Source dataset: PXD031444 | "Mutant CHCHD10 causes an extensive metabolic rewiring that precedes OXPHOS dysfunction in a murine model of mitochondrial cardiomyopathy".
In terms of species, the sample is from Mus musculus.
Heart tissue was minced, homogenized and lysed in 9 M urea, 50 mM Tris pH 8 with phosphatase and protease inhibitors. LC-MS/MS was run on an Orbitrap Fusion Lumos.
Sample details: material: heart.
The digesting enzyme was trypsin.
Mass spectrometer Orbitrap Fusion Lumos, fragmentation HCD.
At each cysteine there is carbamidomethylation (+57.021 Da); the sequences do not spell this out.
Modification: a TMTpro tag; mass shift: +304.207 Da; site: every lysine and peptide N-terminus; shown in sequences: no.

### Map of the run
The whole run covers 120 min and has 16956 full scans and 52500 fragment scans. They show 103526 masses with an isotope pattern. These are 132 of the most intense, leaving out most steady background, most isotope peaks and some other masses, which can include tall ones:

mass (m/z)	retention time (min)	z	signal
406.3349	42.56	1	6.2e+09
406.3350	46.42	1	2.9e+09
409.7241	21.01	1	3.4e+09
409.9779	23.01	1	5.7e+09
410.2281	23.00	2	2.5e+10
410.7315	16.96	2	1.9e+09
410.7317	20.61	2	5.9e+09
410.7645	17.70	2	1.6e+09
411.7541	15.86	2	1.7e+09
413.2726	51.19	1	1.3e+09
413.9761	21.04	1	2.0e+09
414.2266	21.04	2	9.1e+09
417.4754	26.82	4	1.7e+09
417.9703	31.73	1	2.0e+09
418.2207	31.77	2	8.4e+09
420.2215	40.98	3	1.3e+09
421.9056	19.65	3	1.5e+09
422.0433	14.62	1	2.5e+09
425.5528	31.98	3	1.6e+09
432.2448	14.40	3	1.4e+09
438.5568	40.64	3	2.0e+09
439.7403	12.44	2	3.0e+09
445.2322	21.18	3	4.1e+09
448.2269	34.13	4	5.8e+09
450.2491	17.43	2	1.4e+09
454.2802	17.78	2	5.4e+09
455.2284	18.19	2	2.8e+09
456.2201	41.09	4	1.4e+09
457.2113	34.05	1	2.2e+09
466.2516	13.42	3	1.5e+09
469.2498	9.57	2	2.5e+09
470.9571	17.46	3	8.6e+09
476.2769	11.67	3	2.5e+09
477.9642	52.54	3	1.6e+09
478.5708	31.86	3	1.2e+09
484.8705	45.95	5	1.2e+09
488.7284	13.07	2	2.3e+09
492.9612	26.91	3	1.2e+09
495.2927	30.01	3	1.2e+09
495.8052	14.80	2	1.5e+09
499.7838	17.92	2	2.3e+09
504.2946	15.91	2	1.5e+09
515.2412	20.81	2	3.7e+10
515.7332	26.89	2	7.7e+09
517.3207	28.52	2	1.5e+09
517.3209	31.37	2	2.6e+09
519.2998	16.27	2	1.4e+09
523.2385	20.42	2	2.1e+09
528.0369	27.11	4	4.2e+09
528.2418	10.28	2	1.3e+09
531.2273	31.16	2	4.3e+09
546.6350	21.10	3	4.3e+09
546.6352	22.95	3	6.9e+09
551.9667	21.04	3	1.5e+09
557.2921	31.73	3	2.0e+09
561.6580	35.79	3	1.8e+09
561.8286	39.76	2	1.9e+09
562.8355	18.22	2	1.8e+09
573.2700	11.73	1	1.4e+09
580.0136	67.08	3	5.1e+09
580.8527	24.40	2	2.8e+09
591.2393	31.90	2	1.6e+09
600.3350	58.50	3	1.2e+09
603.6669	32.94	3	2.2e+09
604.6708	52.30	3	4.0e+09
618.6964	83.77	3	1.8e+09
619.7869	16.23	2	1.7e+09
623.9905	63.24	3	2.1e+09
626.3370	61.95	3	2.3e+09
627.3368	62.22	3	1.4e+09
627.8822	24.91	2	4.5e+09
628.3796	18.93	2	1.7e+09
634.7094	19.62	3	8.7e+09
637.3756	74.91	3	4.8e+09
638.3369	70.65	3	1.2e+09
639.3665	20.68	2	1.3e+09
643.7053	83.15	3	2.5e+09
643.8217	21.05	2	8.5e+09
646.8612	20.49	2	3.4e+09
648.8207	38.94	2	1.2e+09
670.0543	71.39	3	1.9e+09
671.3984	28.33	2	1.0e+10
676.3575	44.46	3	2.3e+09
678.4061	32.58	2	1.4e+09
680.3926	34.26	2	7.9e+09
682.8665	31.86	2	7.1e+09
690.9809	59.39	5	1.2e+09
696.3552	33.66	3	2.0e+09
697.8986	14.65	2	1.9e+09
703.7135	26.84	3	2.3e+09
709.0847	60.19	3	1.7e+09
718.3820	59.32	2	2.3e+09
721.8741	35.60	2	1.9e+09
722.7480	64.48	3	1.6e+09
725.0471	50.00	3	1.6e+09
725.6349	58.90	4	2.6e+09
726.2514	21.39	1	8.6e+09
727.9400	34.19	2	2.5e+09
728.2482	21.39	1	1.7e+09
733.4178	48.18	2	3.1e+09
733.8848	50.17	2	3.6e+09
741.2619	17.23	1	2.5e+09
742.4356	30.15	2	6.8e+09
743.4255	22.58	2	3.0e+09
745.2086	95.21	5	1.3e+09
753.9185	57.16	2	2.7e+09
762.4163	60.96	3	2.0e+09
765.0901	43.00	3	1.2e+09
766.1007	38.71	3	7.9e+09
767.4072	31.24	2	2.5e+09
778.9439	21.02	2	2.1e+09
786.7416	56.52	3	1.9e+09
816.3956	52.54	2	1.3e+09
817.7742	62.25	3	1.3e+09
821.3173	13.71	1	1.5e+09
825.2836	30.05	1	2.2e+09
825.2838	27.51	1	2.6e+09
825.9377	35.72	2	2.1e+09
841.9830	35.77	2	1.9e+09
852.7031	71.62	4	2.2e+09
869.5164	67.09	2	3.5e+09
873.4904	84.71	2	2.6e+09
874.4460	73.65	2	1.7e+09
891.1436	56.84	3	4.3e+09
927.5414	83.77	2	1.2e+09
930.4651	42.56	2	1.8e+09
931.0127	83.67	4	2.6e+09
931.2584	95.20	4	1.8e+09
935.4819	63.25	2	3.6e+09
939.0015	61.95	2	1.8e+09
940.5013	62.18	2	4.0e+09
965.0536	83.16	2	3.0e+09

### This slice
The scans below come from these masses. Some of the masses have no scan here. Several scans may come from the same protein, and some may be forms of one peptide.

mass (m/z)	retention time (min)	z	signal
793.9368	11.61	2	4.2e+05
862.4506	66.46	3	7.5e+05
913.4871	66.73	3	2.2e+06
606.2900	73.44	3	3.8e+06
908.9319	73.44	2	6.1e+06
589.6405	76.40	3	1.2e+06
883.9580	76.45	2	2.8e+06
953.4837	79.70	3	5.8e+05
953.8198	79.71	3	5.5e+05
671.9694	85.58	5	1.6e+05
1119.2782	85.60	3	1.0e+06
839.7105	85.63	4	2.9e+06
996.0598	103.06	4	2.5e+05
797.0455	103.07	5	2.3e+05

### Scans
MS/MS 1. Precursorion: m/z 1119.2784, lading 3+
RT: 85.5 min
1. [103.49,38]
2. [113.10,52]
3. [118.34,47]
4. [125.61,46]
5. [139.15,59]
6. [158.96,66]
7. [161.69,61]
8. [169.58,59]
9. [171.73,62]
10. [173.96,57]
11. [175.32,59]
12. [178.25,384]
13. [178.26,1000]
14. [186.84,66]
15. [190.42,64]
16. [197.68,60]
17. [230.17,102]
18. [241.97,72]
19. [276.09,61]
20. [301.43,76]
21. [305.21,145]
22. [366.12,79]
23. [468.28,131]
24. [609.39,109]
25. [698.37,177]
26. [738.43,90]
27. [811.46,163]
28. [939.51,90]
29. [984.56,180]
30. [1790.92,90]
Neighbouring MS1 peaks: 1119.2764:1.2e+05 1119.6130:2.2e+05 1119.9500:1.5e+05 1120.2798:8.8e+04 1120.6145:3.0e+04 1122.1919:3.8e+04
Best candidate: YTELQNLGETDEEKLFVETGK
How sure: highly likely, 90%
Assignments:
1. [103.49,38] = ?
2. [113.10,52] = ?
3. [118.34,47] = ?
4. [125.61,46] = ?
5. [139.15,59] = ?
6. [158.96,66] = ?
7. [161.69,61] = ?
8. [169.58,59] = ?
9. [171.73,62] = ?
10. [173.96,57] = ?
11. [175.32,59] = ?
12. [178.25,384] = ?
13. [178.26,1000] = ?
14. [186.84,66] = ?
15. [190.42,64] = ?
16. [197.68,60] = ?
17. [230.17,102] = ?
18. [241.97,72] = ?
19. [276.09,61] = ?
20. [301.43,76] = ?
21. [305.21,145] = intact tag
22. [366.12,79] = ?
23. [468.28,131] = b1
24. [609.39,109] = y3
25. [698.37,177] = b3
26. [738.43,90] = y4
27. [811.46,163] = b4
28. [939.51,90] = b5
29. [984.56,180] = y6
30. [1790.92,90] = ?

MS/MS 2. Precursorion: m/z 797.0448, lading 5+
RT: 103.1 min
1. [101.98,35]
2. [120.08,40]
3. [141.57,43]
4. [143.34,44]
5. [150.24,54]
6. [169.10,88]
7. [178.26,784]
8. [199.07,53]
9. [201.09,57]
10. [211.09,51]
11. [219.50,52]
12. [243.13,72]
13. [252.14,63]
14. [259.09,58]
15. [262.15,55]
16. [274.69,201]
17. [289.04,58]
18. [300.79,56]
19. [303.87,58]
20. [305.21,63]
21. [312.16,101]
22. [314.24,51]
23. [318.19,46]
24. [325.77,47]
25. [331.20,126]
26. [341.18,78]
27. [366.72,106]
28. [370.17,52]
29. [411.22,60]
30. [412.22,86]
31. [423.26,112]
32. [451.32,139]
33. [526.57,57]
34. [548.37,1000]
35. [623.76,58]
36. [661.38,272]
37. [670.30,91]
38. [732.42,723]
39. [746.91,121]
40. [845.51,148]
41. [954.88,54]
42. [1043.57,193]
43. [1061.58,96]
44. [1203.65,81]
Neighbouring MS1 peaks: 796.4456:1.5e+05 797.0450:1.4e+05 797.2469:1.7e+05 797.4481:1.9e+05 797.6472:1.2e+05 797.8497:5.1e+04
Best candidate: GGLEAIESLPALESEKGDFLPATAAEEVPK
How sure: about even, 60%
Assignments:
1. [101.98,35] = ?
2. [120.08,40] = immonium F
3. [141.57,43] = ?
4. [143.34,44] = ?
5. [150.24,54] = ?
6. [169.10,88] = int. PA
7. [178.26,784] = ?
8. [199.07,53] = ?
9. [201.09,57] = int. EA
10. [211.09,51] = ?
11. [219.50,52] = ?
12. [243.13,72] = int. LE
13. [252.14,63] = ?
14. [259.09,58] = int. EE
15. [262.15,55] = ?
16. [274.69,201] = y2^2
17. [289.04,58] = ?
18. [300.79,56] = ?
19. [303.87,58] = ?
20. [305.21,63] = intact tag
21. [312.16,101] = ?
22. [314.24,51] = ?
23. [318.19,46] = ?
24. [325.77,47] = ?
25. [331.20,126] = ?
26. [341.18,78] = int. PATA
27. [366.72,106] = ?
28. [370.17,52] = ?
29. [411.22,60] = int. PALE
30. [412.22,86] = int. PATAA
31. [423.26,112] = ?
32. [451.32,139] = y1
33. [526.57,57] = ?
34. [548.37,1000] = y2
35. [623.76,58] = ?
36. [661.38,272] = b4
37. [670.30,91] = ?
38. [732.42,723] = b5
39. [746.91,121] = ?
40. [845.51,148] = b6
41. [954.88,54] = ?
42. [1043.57,193] = b8-18
43. [1061.58,96] = b8
44. [1203.65,81] = ?

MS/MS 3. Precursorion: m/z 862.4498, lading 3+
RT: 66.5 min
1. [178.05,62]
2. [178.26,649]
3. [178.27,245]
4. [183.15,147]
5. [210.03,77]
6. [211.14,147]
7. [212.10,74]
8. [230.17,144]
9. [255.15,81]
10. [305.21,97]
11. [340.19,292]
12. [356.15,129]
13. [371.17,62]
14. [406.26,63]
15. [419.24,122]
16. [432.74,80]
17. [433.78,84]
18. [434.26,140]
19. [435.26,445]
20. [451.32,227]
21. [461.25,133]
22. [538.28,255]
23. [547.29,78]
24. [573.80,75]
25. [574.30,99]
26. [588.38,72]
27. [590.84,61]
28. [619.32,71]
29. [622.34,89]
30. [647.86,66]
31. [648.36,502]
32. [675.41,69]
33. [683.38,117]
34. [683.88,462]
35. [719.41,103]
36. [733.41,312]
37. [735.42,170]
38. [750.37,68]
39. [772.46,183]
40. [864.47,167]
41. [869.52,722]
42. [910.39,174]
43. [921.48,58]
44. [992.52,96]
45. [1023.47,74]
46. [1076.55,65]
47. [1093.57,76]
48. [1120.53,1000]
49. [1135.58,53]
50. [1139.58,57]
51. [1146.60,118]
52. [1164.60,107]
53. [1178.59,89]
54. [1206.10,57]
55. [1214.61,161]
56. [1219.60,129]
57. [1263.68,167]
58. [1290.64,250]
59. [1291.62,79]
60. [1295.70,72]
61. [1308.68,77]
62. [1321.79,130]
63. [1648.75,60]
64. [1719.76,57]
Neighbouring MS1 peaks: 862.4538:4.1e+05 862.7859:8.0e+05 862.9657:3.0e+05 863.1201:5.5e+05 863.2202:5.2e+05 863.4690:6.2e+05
Best candidate: EKANEDAVPLCMAEFPR
How sure: almost certain, 99%
Assignments:
1. [178.05,62] = ?
2. [178.26,649] = ?
3. [178.27,245] = ?
4. [183.15,147] = ?
5. [210.03,77] = ?
6. [211.14,147] = ?
7. [212.10,74] = ?
8. [230.17,144] = ?
9. [255.15,81] = y2-17
10. [305.21,97] = intact tag
11. [340.19,292] = ?
12. [356.15,129] = ?
13. [371.17,62] = int. PLC
14. [406.26,63] = a1
15. [419.24,122] = y3
16. [432.74,80] = ?
17. [433.78,84] = b2^2
18. [434.26,140] = b1
19. [435.26,445] = ?
20. [451.32,227] = ?
21. [461.25,133] = ?
22. [538.28,255] = ?
23. [547.29,78] = ?
24. [573.80,75] = ?
25. [574.30,99] = ?
26. [588.38,72] = ?
27. [590.84,61] = b5^2
28. [619.32,71] = y5
29. [622.34,89] = ?
30. [647.86,66] = ?
31. [648.36,502] = b6^2
32. [675.41,69] = ?
33. [683.38,117] = ?
34. [683.88,462] = b7^2
35. [719.41,103] = ?
36. [733.41,312] = b8^2
37. [735.42,170] = ?
38. [750.37,68] = y6
39. [772.46,183] = ?
40. [864.47,167] = ?
41. [869.52,722] = ?
42. [910.39,174] = y7
43. [921.48,58] = ?
44. [992.52,96] = ?
45. [1023.47,74] = y8
46. [1076.55,65] = y16^2
47. [1093.57,76] = ?
48. [1120.53,1000] = y9
49. [1135.58,53] = ?
50. [1139.58,57] = ?
51. [1146.60,118] = ?
52. [1164.60,107] = ?
53. [1178.59,89] = ?
54. [1206.10,57] = ?
55. [1214.61,161] = ?
56. [1219.60,129] = y10
57. [1263.68,167] = ?
58. [1290.64,250] = y11
59. [1291.62,79] = ?
60. [1295.70,72] = b6
61. [1308.68,77] = ?
62. [1321.79,130] = ?
63. [1648.75,60] = y14
64. [1719.76,57] = ?

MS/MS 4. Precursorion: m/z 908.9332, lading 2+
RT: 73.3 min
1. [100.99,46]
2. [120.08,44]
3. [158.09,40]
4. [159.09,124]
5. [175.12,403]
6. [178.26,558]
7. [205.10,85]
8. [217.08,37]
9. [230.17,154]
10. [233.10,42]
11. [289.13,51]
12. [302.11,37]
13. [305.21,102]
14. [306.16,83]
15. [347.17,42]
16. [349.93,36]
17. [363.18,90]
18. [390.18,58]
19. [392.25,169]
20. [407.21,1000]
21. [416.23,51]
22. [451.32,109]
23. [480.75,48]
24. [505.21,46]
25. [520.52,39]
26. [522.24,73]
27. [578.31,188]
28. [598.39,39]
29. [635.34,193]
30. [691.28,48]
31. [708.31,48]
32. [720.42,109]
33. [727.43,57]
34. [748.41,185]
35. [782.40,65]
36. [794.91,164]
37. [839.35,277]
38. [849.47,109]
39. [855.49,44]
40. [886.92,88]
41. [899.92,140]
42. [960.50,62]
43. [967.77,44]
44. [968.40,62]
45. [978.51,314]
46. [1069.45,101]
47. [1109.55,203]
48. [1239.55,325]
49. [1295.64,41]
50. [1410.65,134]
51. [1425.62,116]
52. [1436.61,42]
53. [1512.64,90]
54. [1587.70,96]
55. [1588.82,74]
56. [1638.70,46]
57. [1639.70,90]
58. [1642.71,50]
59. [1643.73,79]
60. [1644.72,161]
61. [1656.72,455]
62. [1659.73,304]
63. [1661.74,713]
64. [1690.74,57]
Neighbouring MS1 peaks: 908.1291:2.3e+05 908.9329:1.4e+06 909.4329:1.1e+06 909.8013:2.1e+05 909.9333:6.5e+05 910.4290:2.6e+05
Best candidate: SGEGITEMWDTMR
How sure: almost certain, 99%
Assignments:
1. [100.99,46] = ?
2. [120.08,44] = ?
3. [158.09,40] = y1-17
4. [159.09,124] = immonium W
5. [175.12,403] = y1
6. [178.26,558] = ?
7. [205.10,85] = int. TM-28
8. [217.08,37] = int. DT
9. [230.17,154] = ?
10. [233.10,42] = int. TM
11. [289.13,51] = y2-17
12. [302.11,37] = int. WD
13. [305.21,102] = intact tag
14. [306.16,83] = y2
15. [347.17,42] = ?
16. [349.93,36] = ?
17. [363.18,90] = ?
18. [390.18,58] = y3-17
19. [392.25,169] = b1
20. [407.21,1000] = y3
21. [416.23,51] = ?
22. [451.32,109] = ?
23. [480.75,48] = ?
24. [505.21,46] = y4-17
25. [520.52,39] = ?
26. [522.24,73] = y4
27. [578.31,188] = b3
28. [598.39,39] = ?
29. [635.34,193] = b4
30. [691.28,48] = y5-17
31. [708.31,48] = y5
32. [720.42,109] = a5
33. [727.43,57] = ?
34. [748.41,185] = b5
35. [782.40,65] = ?
36. [794.91,164] = ?
37. [839.35,277] = y6
38. [849.47,109] = b6
39. [855.49,44] = ?
40. [886.92,88] = ?
41. [899.92,140] = precursor-18^2
42. [960.50,62] = b7-18
43. [967.77,44] = ?
44. [968.40,62] = y7
45. [978.51,314] = b7
46. [1069.45,101] = y8
47. [1109.55,203] = b8
48. [1239.55,325] = y10
49. [1295.64,41] = b9
50. [1410.65,134] = b10
51. [1425.62,116] = y12
52. [1436.61,42] = ?
53. [1512.64,90] = ?
54. [1587.70,96] = ?
55. [1588.82,74] = ?
56. [1638.70,46] = ?
57. [1639.70,90] = ?
58. [1642.71,50] = ?
59. [1643.73,79] = ?
60. [1644.72,161] = ?
61. [1656.72,455] = ?
62. [1659.73,304] = ?
63. [1661.74,713] = ?
64. [1690.74,57] = ?

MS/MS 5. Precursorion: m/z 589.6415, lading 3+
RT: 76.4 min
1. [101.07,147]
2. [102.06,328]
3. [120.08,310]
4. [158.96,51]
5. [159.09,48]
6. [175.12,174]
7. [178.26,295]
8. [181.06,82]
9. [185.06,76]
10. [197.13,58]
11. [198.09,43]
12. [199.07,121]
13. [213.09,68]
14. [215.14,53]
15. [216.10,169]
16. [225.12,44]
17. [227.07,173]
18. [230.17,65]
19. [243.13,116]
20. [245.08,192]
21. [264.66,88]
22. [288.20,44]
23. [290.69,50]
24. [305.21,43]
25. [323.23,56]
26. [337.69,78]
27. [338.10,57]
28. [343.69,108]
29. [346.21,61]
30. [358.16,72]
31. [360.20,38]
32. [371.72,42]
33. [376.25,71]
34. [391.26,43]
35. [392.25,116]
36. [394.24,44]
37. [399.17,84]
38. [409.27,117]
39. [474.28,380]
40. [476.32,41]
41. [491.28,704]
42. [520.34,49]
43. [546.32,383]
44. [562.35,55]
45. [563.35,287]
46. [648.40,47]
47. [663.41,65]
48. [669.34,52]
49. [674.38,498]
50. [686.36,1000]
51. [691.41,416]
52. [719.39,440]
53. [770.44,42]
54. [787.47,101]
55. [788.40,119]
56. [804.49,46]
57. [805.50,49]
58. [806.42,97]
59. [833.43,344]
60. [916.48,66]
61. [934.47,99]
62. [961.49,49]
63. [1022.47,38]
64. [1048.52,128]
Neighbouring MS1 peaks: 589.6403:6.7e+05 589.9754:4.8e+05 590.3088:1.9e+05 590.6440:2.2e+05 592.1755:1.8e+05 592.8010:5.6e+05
Best candidate: ADVESQFPDWIR
How sure: almost certain, 99%
Assignments:
1. [101.07,147] = immonium Q
2. [102.06,328] = immonium E
3. [120.08,310] = immonium F
4. [158.96,51] = ?
5. [159.09,48] = immonium W
6. [175.12,174] = y1
7. [178.26,295] = ?
8. [181.06,82] = ?
9. [185.06,76] = ?
10. [197.13,58] = ?
11. [198.09,43] = int. SQ-18
12. [199.07,121] = ?
13. [213.09,68] = int. PD
14. [215.14,53] = ?
15. [216.10,169] = int. SQ
16. [225.12,44] = ?
17. [227.07,173] = ?
18. [230.17,65] = ?
19. [243.13,116] = ?
20. [245.08,192] = ?
21. [264.66,88] = ?
22. [288.20,44] = y2
23. [290.69,50] = ?
24. [305.21,43] = intact tag
25. [323.23,56] = ?
26. [337.69,78] = ?
27. [338.10,57] = ?
28. [343.69,108] = y5^2
29. [346.21,61] = ?
30. [358.16,72] = ?
31. [360.20,38] = ?
32. [371.72,42] = ?
33. [376.25,71] = b1
34. [391.26,43] = ?
35. [392.25,116] = ?
36. [394.24,44] = ?
37. [399.17,84] = int. PDW
38. [409.27,117] = ?
39. [474.28,380] = y3
40. [476.32,41] = ?
41. [491.28,704] = b2
42. [520.34,49] = ?
43. [546.32,383] = ?
44. [562.35,55] = a3
45. [563.35,287] = ?
46. [648.40,47] = ?
47. [663.41,65] = ?
48. [669.34,52] = y5-17
49. [674.38,498] = ?
50. [686.36,1000] = y5
51. [691.41,416] = ?
52. [719.39,440] = b4
53. [770.44,42] = ?
54. [787.47,101] = ?
55. [788.40,119] = b5-18
56. [804.49,46] = ?
57. [805.50,49] = ?
58. [806.42,97] = b5
59. [833.43,344] = y6
60. [916.48,66] = b6-18
61. [934.47,99] = b6
62. [961.49,49] = y7
63. [1022.47,38] = ?
64. [1048.52,128] = y8

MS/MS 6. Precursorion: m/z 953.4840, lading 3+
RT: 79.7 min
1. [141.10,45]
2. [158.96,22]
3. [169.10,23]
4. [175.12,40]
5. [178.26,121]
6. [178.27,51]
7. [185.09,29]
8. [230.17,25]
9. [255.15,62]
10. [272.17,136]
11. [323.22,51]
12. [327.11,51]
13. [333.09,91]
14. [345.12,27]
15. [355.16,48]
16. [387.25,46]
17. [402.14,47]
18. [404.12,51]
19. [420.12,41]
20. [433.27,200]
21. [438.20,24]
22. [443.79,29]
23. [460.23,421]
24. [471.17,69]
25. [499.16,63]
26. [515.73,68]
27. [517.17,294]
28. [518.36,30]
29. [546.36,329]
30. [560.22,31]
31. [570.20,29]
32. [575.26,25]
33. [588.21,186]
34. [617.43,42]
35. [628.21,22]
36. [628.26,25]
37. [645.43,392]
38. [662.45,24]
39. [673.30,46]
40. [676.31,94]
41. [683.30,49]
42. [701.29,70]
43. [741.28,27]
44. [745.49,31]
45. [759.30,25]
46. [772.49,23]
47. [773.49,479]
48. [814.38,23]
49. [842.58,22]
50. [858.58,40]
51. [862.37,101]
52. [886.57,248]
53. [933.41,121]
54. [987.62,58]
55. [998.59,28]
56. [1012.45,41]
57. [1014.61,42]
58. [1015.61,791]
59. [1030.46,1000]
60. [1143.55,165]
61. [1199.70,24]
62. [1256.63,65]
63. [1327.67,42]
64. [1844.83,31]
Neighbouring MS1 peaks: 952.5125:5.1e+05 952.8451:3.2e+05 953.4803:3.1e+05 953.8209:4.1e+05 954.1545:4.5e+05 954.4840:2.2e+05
Best candidate: QLVQLEPSCGDALLPAGETDGMPR
How sure: almost certain, 99%
Assignments:
1. [141.10,45] = int. PA-28
2. [158.96,22] = ?
3. [169.10,23] = int. PA
4. [175.12,40] = y1
5. [178.26,121] = ?
6. [178.27,51] = ?
7. [185.09,29] = int. PS
8. [230.17,25] = ?
9. [255.15,62] = y2-17
10. [272.17,136] = y2
11. [323.22,51] = ?
12. [327.11,51] = int. PSC-18
13. [333.09,91] = int. CGD
14. [345.12,27] = int. PSC
15. [355.16,48] = int. PAGE
16. [387.25,46] = ?
17. [402.14,47] = int. PSCG
18. [404.12,51] = int. CGDA
19. [420.12,41] = int. SCGD
20. [433.27,200] = b1
21. [438.20,24] = ?
22. [443.79,29] = ?
23. [460.23,421] = y4
24. [471.17,69] = ?
25. [499.16,63] = ?
26. [515.73,68] = y10^2
27. [517.17,294] = int. PSCGD
28. [518.36,30] = a2
29. [546.36,329] = b2
30. [560.22,31] = ?
31. [570.20,29] = ?
32. [575.26,25] = y5
33. [588.21,186] = int. PSCGDA
34. [617.43,42] = a3
35. [628.21,22] = ?
36. [628.26,25] = ?
37. [645.43,392] = b3
38. [662.45,24] = ?
39. [673.30,46] = ?
40. [676.31,94] = y6
41. [683.30,49] = ?
42. [701.29,70] = ?
43. [741.28,27] = ?
44. [745.49,31] = a4
45. [759.30,25] = ?
46. [772.49,23] = ?
47. [773.49,479] = b4
48. [814.38,23] = ?
49. [842.58,22] = ?
50. [858.58,40] = a5
51. [862.37,101] = y8
52. [886.57,248] = b5
53. [933.41,121] = y9
54. [987.62,58] = a6
55. [998.59,28] = b6-17
56. [1012.45,41] = y10-18
57. [1014.61,42] = ?
58. [1015.61,791] = b6
59. [1030.46,1000] = y10
60. [1143.55,165] = y11
61. [1199.70,24] = b8
62. [1256.63,65] = y12
63. [1327.67,42] = y13
64. [1844.83,31] = ?

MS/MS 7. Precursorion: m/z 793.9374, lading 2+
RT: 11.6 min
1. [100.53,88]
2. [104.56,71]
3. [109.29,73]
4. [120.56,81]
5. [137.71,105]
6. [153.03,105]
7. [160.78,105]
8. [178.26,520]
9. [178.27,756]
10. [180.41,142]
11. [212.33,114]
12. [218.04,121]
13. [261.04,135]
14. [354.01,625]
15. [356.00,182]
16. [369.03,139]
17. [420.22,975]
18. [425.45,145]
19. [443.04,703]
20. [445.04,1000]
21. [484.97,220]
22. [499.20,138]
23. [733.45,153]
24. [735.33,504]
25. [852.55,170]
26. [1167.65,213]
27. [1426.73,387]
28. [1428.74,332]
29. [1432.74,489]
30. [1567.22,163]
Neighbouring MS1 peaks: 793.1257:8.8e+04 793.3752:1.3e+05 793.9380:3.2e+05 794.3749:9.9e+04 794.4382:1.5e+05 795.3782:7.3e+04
Best candidate: KDAEDGSTR
How sure: highly likely, 90%
Assignments:
1. [100.53,88] = ?
2. [104.56,71] = ?
3. [109.29,73] = ?
4. [120.56,81] = ?
5. [137.71,105] = ?
6. [153.03,105] = ?
7. [160.78,105] = ?
8. [178.26,520] = ?
9. [178.27,756] = ?
10. [180.41,142] = ?
11. [212.33,114] = ?
12. [218.04,121] = ?
13. [261.04,135] = ?
14. [354.01,625] = ?
15. [356.00,182] = ?
16. [369.03,139] = ?
17. [420.22,975] = y4
18. [425.45,145] = ?
19. [443.04,703] = ?
20. [445.04,1000] = ?
21. [484.97,220] = ?
22. [499.20,138] = ?
23. [733.45,153] = ?
24. [735.33,504] = y7
25. [852.55,170] = b2
26. [1167.65,213] = b5
27. [1426.73,387] = ?
28. [1428.74,332] = ?
29. [1432.74,489] = ?
30. [1567.22,163] = ?

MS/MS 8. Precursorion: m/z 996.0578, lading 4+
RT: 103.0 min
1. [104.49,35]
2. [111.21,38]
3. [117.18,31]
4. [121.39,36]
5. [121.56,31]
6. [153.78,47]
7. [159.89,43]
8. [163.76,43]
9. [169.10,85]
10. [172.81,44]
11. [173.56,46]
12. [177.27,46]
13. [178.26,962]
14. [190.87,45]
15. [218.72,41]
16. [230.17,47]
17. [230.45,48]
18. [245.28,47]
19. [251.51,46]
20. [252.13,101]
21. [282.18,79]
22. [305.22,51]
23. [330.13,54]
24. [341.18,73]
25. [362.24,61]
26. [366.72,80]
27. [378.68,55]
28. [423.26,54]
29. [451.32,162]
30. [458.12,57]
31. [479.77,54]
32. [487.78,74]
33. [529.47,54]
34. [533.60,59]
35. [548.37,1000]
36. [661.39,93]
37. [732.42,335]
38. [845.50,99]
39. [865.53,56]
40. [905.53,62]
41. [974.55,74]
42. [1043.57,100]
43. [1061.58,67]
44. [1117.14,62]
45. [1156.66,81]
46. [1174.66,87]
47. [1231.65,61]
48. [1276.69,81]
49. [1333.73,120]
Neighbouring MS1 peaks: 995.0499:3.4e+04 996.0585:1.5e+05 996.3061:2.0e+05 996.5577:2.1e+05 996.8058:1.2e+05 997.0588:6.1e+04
Best candidate: GGLEAIESLPALESEKGDFLPATAAEEVPK
How sure: highly likely, 90%
Assignments:
1. [104.49,35] = ?
2. [111.21,38] = ?
3. [117.18,31] = ?
4. [121.39,36] = ?
5. [121.56,31] = ?
6. [153.78,47] = ?
7. [159.89,43] = ?
8. [163.76,43] = ?
9. [169.10,85] = int. PA
10. [172.81,44] = ?
11. [173.56,46] = ?
12. [177.27,46] = ?
13. [178.26,962] = ?
14. [190.87,45] = ?
15. [218.72,41] = ?
16. [230.17,47] = ?
17. [230.45,48] = ?
18. [245.28,47] = ?
19. [251.51,46] = ?
20. [252.13,101] = ?
21. [282.18,79] = int. LPA
22. [305.22,51] = intact tag
23. [330.13,54] = int. AEE
24. [341.18,73] = int. PATA
25. [362.24,61] = b1
26. [366.72,80] = ?
27. [378.68,55] = ?
28. [423.26,54] = ?
29. [451.32,162] = y1
30. [458.12,57] = ?
31. [479.77,54] = y6-18^2
32. [487.78,74] = ?
33. [529.47,54] = ?
34. [533.60,59] = ?
35. [548.37,1000] = y2
36. [661.39,93] = b4
37. [732.42,335] = b5
38. [845.50,99] = b6
39. [865.53,56] = ?
40. [905.53,62] = y5
41. [974.55,74] = b7
42. [1043.57,100] = b8-18
43. [1061.58,67] = b8
44. [1117.14,62] = b16^2
45. [1156.66,81] = b9-18
46. [1174.66,87] = b9
47. [1231.65,61] = ?
48. [1276.69,81] = b19^2
49. [1333.73,120] = ?

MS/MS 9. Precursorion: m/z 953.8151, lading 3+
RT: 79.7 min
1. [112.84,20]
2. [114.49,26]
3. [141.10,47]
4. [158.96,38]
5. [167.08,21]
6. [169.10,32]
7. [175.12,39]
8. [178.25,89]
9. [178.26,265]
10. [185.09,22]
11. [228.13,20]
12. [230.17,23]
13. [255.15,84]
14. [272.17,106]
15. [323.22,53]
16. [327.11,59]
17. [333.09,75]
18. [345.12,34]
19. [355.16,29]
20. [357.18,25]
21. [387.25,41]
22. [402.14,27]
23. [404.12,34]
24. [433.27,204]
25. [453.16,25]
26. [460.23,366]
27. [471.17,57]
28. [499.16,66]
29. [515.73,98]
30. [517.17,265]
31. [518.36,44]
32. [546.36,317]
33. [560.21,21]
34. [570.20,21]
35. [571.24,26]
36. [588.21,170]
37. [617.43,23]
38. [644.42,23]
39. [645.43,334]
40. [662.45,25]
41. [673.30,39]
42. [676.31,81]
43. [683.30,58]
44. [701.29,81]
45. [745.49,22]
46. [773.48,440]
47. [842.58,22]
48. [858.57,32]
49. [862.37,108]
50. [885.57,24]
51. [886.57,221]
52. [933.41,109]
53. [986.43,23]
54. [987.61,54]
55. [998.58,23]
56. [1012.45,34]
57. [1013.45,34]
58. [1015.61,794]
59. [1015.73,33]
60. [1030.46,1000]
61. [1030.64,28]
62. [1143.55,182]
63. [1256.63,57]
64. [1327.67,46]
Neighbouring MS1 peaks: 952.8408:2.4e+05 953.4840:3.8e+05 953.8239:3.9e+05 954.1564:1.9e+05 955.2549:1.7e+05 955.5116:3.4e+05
Best candidate: QLVQLEPSCGDALLPAGETDGMPR at M+1
How sure: almost certain, 99%
Assignments:
1. [112.84,20] = ?
2. [114.49,26] = ?
3. [141.10,47] = int. PA-28
4. [158.96,38] = ?
5. [167.08,21] = int. PS-18
6. [169.10,32] = int. PA
7. [175.12,39] = y1
8. [178.25,89] = ?
9. [178.26,265] = ?
10. [185.09,22] = int. PS
11. [228.13,20] = int. VQ
12. [230.17,23] = ?
13. [255.15,84] = y2-17
14. [272.17,106] = y2
15. [323.22,53] = ?
16. [327.11,59] = int. PSC-18
17. [333.09,75] = int. CGD
18. [345.12,34] = int. PSC
19. [355.16,29] = int. PAGE
20. [357.18,25] = int. GDAL
21. [387.25,41] = ?
22. [402.14,27] = int. PSCG
23. [404.12,34] = int. CGDA
24. [433.27,204] = b1
25. [453.16,25] = ?
26. [460.23,366] = y4
27. [471.17,57] = ?
28. [499.16,66] = ?
29. [515.73,98] = y10^2
30. [517.17,265] = int. PSCGD
31. [518.36,44] = a2
32. [546.36,317] = b2
33. [560.21,21] = ?
34. [570.20,21] = ?
35. [571.24,26] = int. PAGETD
36. [588.21,170] = int. PSCGDA
37. [617.43,23] = a3
38. [644.42,23] = ?
39. [645.43,334] = b3
40. [662.45,25] = ?
41. [673.30,39] = ?
42. [676.31,81] = y6
43. [683.30,58] = ?
44. [701.29,81] = ?
45. [745.49,22] = a4
46. [773.48,440] = b4
47. [842.58,22] = ?
48. [858.57,32] = ?
49. [862.37,108] = y8
50. [885.57,24] = ?
51. [886.57,221] = b5
52. [933.41,109] = y9
53. [986.43,23] = ?
54. [987.61,54] = a6
55. [998.58,23] = b6-17
56. [1012.45,34] = y10-18
57. [1013.45,34] = y10-18 isotope
58. [1015.61,794] = b6
59. [1015.73,33] = ?
60. [1030.46,1000] = y10
61. [1030.64,28] = ?
62. [1143.55,182] = y11
63. [1256.63,57] = y12
64. [1327.67,46] = y13

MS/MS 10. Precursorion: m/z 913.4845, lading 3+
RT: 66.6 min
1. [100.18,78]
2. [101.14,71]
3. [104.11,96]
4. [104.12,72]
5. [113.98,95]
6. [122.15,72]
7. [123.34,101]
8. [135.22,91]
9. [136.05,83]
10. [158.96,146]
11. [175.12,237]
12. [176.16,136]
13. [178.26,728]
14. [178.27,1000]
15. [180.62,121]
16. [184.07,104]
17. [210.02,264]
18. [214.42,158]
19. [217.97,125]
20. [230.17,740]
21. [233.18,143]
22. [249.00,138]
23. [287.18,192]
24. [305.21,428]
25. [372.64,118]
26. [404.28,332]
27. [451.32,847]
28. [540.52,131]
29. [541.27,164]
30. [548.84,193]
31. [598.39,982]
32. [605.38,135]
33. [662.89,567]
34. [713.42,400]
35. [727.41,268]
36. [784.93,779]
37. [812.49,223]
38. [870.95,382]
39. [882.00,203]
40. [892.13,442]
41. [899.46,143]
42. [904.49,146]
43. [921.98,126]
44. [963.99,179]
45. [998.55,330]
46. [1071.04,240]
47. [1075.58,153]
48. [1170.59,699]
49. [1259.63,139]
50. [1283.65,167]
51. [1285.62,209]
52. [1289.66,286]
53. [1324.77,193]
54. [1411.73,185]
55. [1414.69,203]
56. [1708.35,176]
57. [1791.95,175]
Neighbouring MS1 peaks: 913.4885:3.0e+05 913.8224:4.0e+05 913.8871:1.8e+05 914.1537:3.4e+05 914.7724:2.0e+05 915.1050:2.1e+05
Best candidate: VMKELDEN[+0.9840]GDGEVDFK
How sure: almost certain, 99%
Assignments:
1. [100.18,78] = ?
2. [101.14,71] = ?
3. [104.11,96] = ?
4. [104.12,72] = ?
5. [113.98,95] = ?
6. [122.15,72] = ?
7. [123.34,101] = ?
8. [135.22,91] = ?
9. [136.05,83] = ?
10. [158.96,146] = ?
11. [175.12,237] = ?
12. [176.16,136] = ?
13. [178.26,728] = ?
14. [178.27,1000] = ?
15. [180.62,121] = ?
16. [184.07,104] = ?
17. [210.02,264] = ?
18. [214.42,158] = ?
19. [217.97,125] = ?
20. [230.17,740] = ?
21. [233.18,143] = ?
22. [249.00,138] = ?
23. [287.18,192] = ?
24. [305.21,428] = intact tag
25. [372.64,118] = ?
26. [404.28,332] = b1
27. [451.32,847] = y1
28. [540.52,131] = ?
29. [541.27,164] = ?
30. [548.84,193] = b4^2
31. [598.39,982] = y2
32. [605.38,135] = b5^2
33. [662.89,567] = b6^2
34. [713.42,400] = y3
35. [727.41,268] = b7^2
36. [784.93,779] = b8^2
37. [812.49,223] = y4
38. [870.95,382] = b10^2
39. [882.00,203] = ?
40. [892.13,442] = ?
41. [899.46,143] = b11^2
42. [904.49,146] = ?
43. [921.98,126] = ?
44. [963.99,179] = b12^2
45. [998.55,330] = y6
46. [1071.04,240] = b14^2
47. [1075.58,153] = ?
48. [1170.59,699] = y8
49. [1259.63,139] = ?
50. [1283.65,167] = ?
51. [1285.62,209] = y9
52. [1289.66,286] = ?
53. [1324.77,193] = b6
54. [1411.73,185] = ?
55. [1414.69,203] = ?
56. [1708.35,176] = ?
57. [1791.95,175] = ?

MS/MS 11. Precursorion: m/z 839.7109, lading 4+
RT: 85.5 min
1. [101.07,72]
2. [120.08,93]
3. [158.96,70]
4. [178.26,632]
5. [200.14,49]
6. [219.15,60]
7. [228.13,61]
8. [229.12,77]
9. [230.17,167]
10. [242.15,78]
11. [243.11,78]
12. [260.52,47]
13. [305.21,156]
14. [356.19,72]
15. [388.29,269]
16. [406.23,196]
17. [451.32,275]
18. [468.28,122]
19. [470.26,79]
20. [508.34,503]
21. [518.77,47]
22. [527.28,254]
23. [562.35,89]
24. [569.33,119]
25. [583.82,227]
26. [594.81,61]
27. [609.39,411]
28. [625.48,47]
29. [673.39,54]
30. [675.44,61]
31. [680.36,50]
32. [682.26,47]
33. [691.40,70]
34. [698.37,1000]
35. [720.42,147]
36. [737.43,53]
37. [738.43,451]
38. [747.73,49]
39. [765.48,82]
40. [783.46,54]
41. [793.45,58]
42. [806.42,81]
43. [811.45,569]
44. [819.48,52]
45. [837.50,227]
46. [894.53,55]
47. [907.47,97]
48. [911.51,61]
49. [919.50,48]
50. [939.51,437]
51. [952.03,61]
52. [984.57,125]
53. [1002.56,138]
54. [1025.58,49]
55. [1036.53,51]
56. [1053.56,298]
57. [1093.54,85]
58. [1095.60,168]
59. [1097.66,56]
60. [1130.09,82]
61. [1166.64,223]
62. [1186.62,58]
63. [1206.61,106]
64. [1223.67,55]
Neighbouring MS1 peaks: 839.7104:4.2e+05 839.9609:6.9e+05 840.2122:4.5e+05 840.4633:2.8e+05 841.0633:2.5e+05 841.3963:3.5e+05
The same neutral mass as scan 1, at another charge and at about the same time. Recurring here: that scan's b1, b3, b4, b5, y3, y4 and y6.
Best candidate: YTELQNLGETDEEKLFVETGK
How sure: almost certain, 99%
Assignments:
1. [101.07,72] = immonium Q
2. [120.08,93] = immonium F
3. [158.96,70] = ?
4. [178.26,632] = ?
5. [200.14,49] = int. NL-28
6. [219.15,60] = ?
7. [228.13,61] = int. NL
8. [229.12,77] = int. VE
9. [230.17,167] = ?
10. [242.15,78] = int. LQ
11. [243.11,78] = int. QN
12. [260.52,47] = ?
13. [305.21,156] = intact tag
14. [356.19,72] = int. LQN
15. [388.29,269] = ?
16. [406.23,196] = ?
17. [451.32,275] = y1
18. [468.28,122] = b1
19. [470.26,79] = ?
20. [508.34,503] = y2
21. [518.77,47] = ?
22. [527.28,254] = ?
23. [562.35,89] = int. EK
24. [569.33,119] = b2
25. [583.82,227] = ?
26. [594.81,61] = ?
27. [609.39,411] = y3
28. [625.48,47] = ?
29. [673.39,54] = int. EEK-18
30. [675.44,61] = int. EKL
31. [680.36,50] = b3-18
32. [682.26,47] = ?
33. [691.40,70] = int. EEK
34. [698.37,1000] = b3
35. [720.42,147] = y4-18
36. [737.43,53] = ?
37. [738.43,451] = y4
38. [747.73,49] = ?
39. [765.48,82] = y8^2
40. [783.46,54] = a4
41. [793.45,58] = b4-18
42. [806.42,81] = int. DEEK
43. [811.45,569] = b4
44. [819.48,52] = y5-18
45. [837.50,227] = y5
46. [894.53,55] = y10^2
47. [907.47,97] = ?
48. [911.51,61] = a5
49. [919.50,48] = ?
50. [939.51,437] = b5
51. [952.03,61] = y11^2
52. [984.57,125] = y6
53. [1002.56,138] = y12^2
54. [1025.58,49] = ?
55. [1036.53,51] = b6-17
56. [1053.56,298] = b6
57. [1093.54,85] = ?
58. [1095.60,168] = y14^2
59. [1097.66,56] = y7
60. [1130.09,82] = b14^2
61. [1166.64,223] = b7
62. [1186.62,58] = b15^2
63. [1206.61,106] = ?
64. [1223.67,55] = b8

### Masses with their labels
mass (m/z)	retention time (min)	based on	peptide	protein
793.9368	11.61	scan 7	KDAEDGSTR	Tacc2
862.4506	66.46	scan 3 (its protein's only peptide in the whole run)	EKANEDAVPLCMAEFPR	Fto (rests on one peptide)
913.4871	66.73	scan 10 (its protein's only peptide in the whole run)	VMKELDEN[+0.9840]GDGEVDFK	S100a1 (rests on one peptide)
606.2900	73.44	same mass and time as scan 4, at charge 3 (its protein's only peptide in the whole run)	SGEGITEMWDTMR	Mmaa (rests on one peptide)
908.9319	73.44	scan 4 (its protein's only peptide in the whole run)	SGEGITEMWDTMR	Mmaa (rests on one peptide)
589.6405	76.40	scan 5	ADVESQFPDWIR	Sun2
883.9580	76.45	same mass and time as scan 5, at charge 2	ADVESQFPDWIR	Sun2
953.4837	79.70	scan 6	QLVQLEPSCGDALLPAGETDGMPR	Tacc2
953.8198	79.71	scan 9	QLVQLEPSCGDALLPAGETDGMPR at M+1	Tacc2
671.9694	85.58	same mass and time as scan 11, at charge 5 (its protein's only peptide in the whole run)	YTELQNLGETDEEKLFVETGK	Mrps23 (rests on one peptide)
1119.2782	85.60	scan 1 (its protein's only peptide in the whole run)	YTELQNLGETDEEKLFVETGK	Mrps23 (rests on one peptide)
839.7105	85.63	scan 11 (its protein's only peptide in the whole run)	YTELQNLGETDEEKLFVETGK	Mrps23 (rests on one peptide)
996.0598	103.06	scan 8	GGLEAIESLPALESEKGDFLPATAAEEVPK	Tacc2
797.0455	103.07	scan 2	GGLEAIESLPALESEKGDFLPATAAEEVPK (uncertain)	Tacc2, if the peptide is right

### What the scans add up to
- Scans 6, 7, 8 and 9: 3 peptides of Transforming, acidic coiled-coil containing protein 2 (Tacc2, E9Q8T1). These scans cover residues 667-696, 1123-1146 and 1182-1190 of its 2879 residues. Scan 2 may belong here too.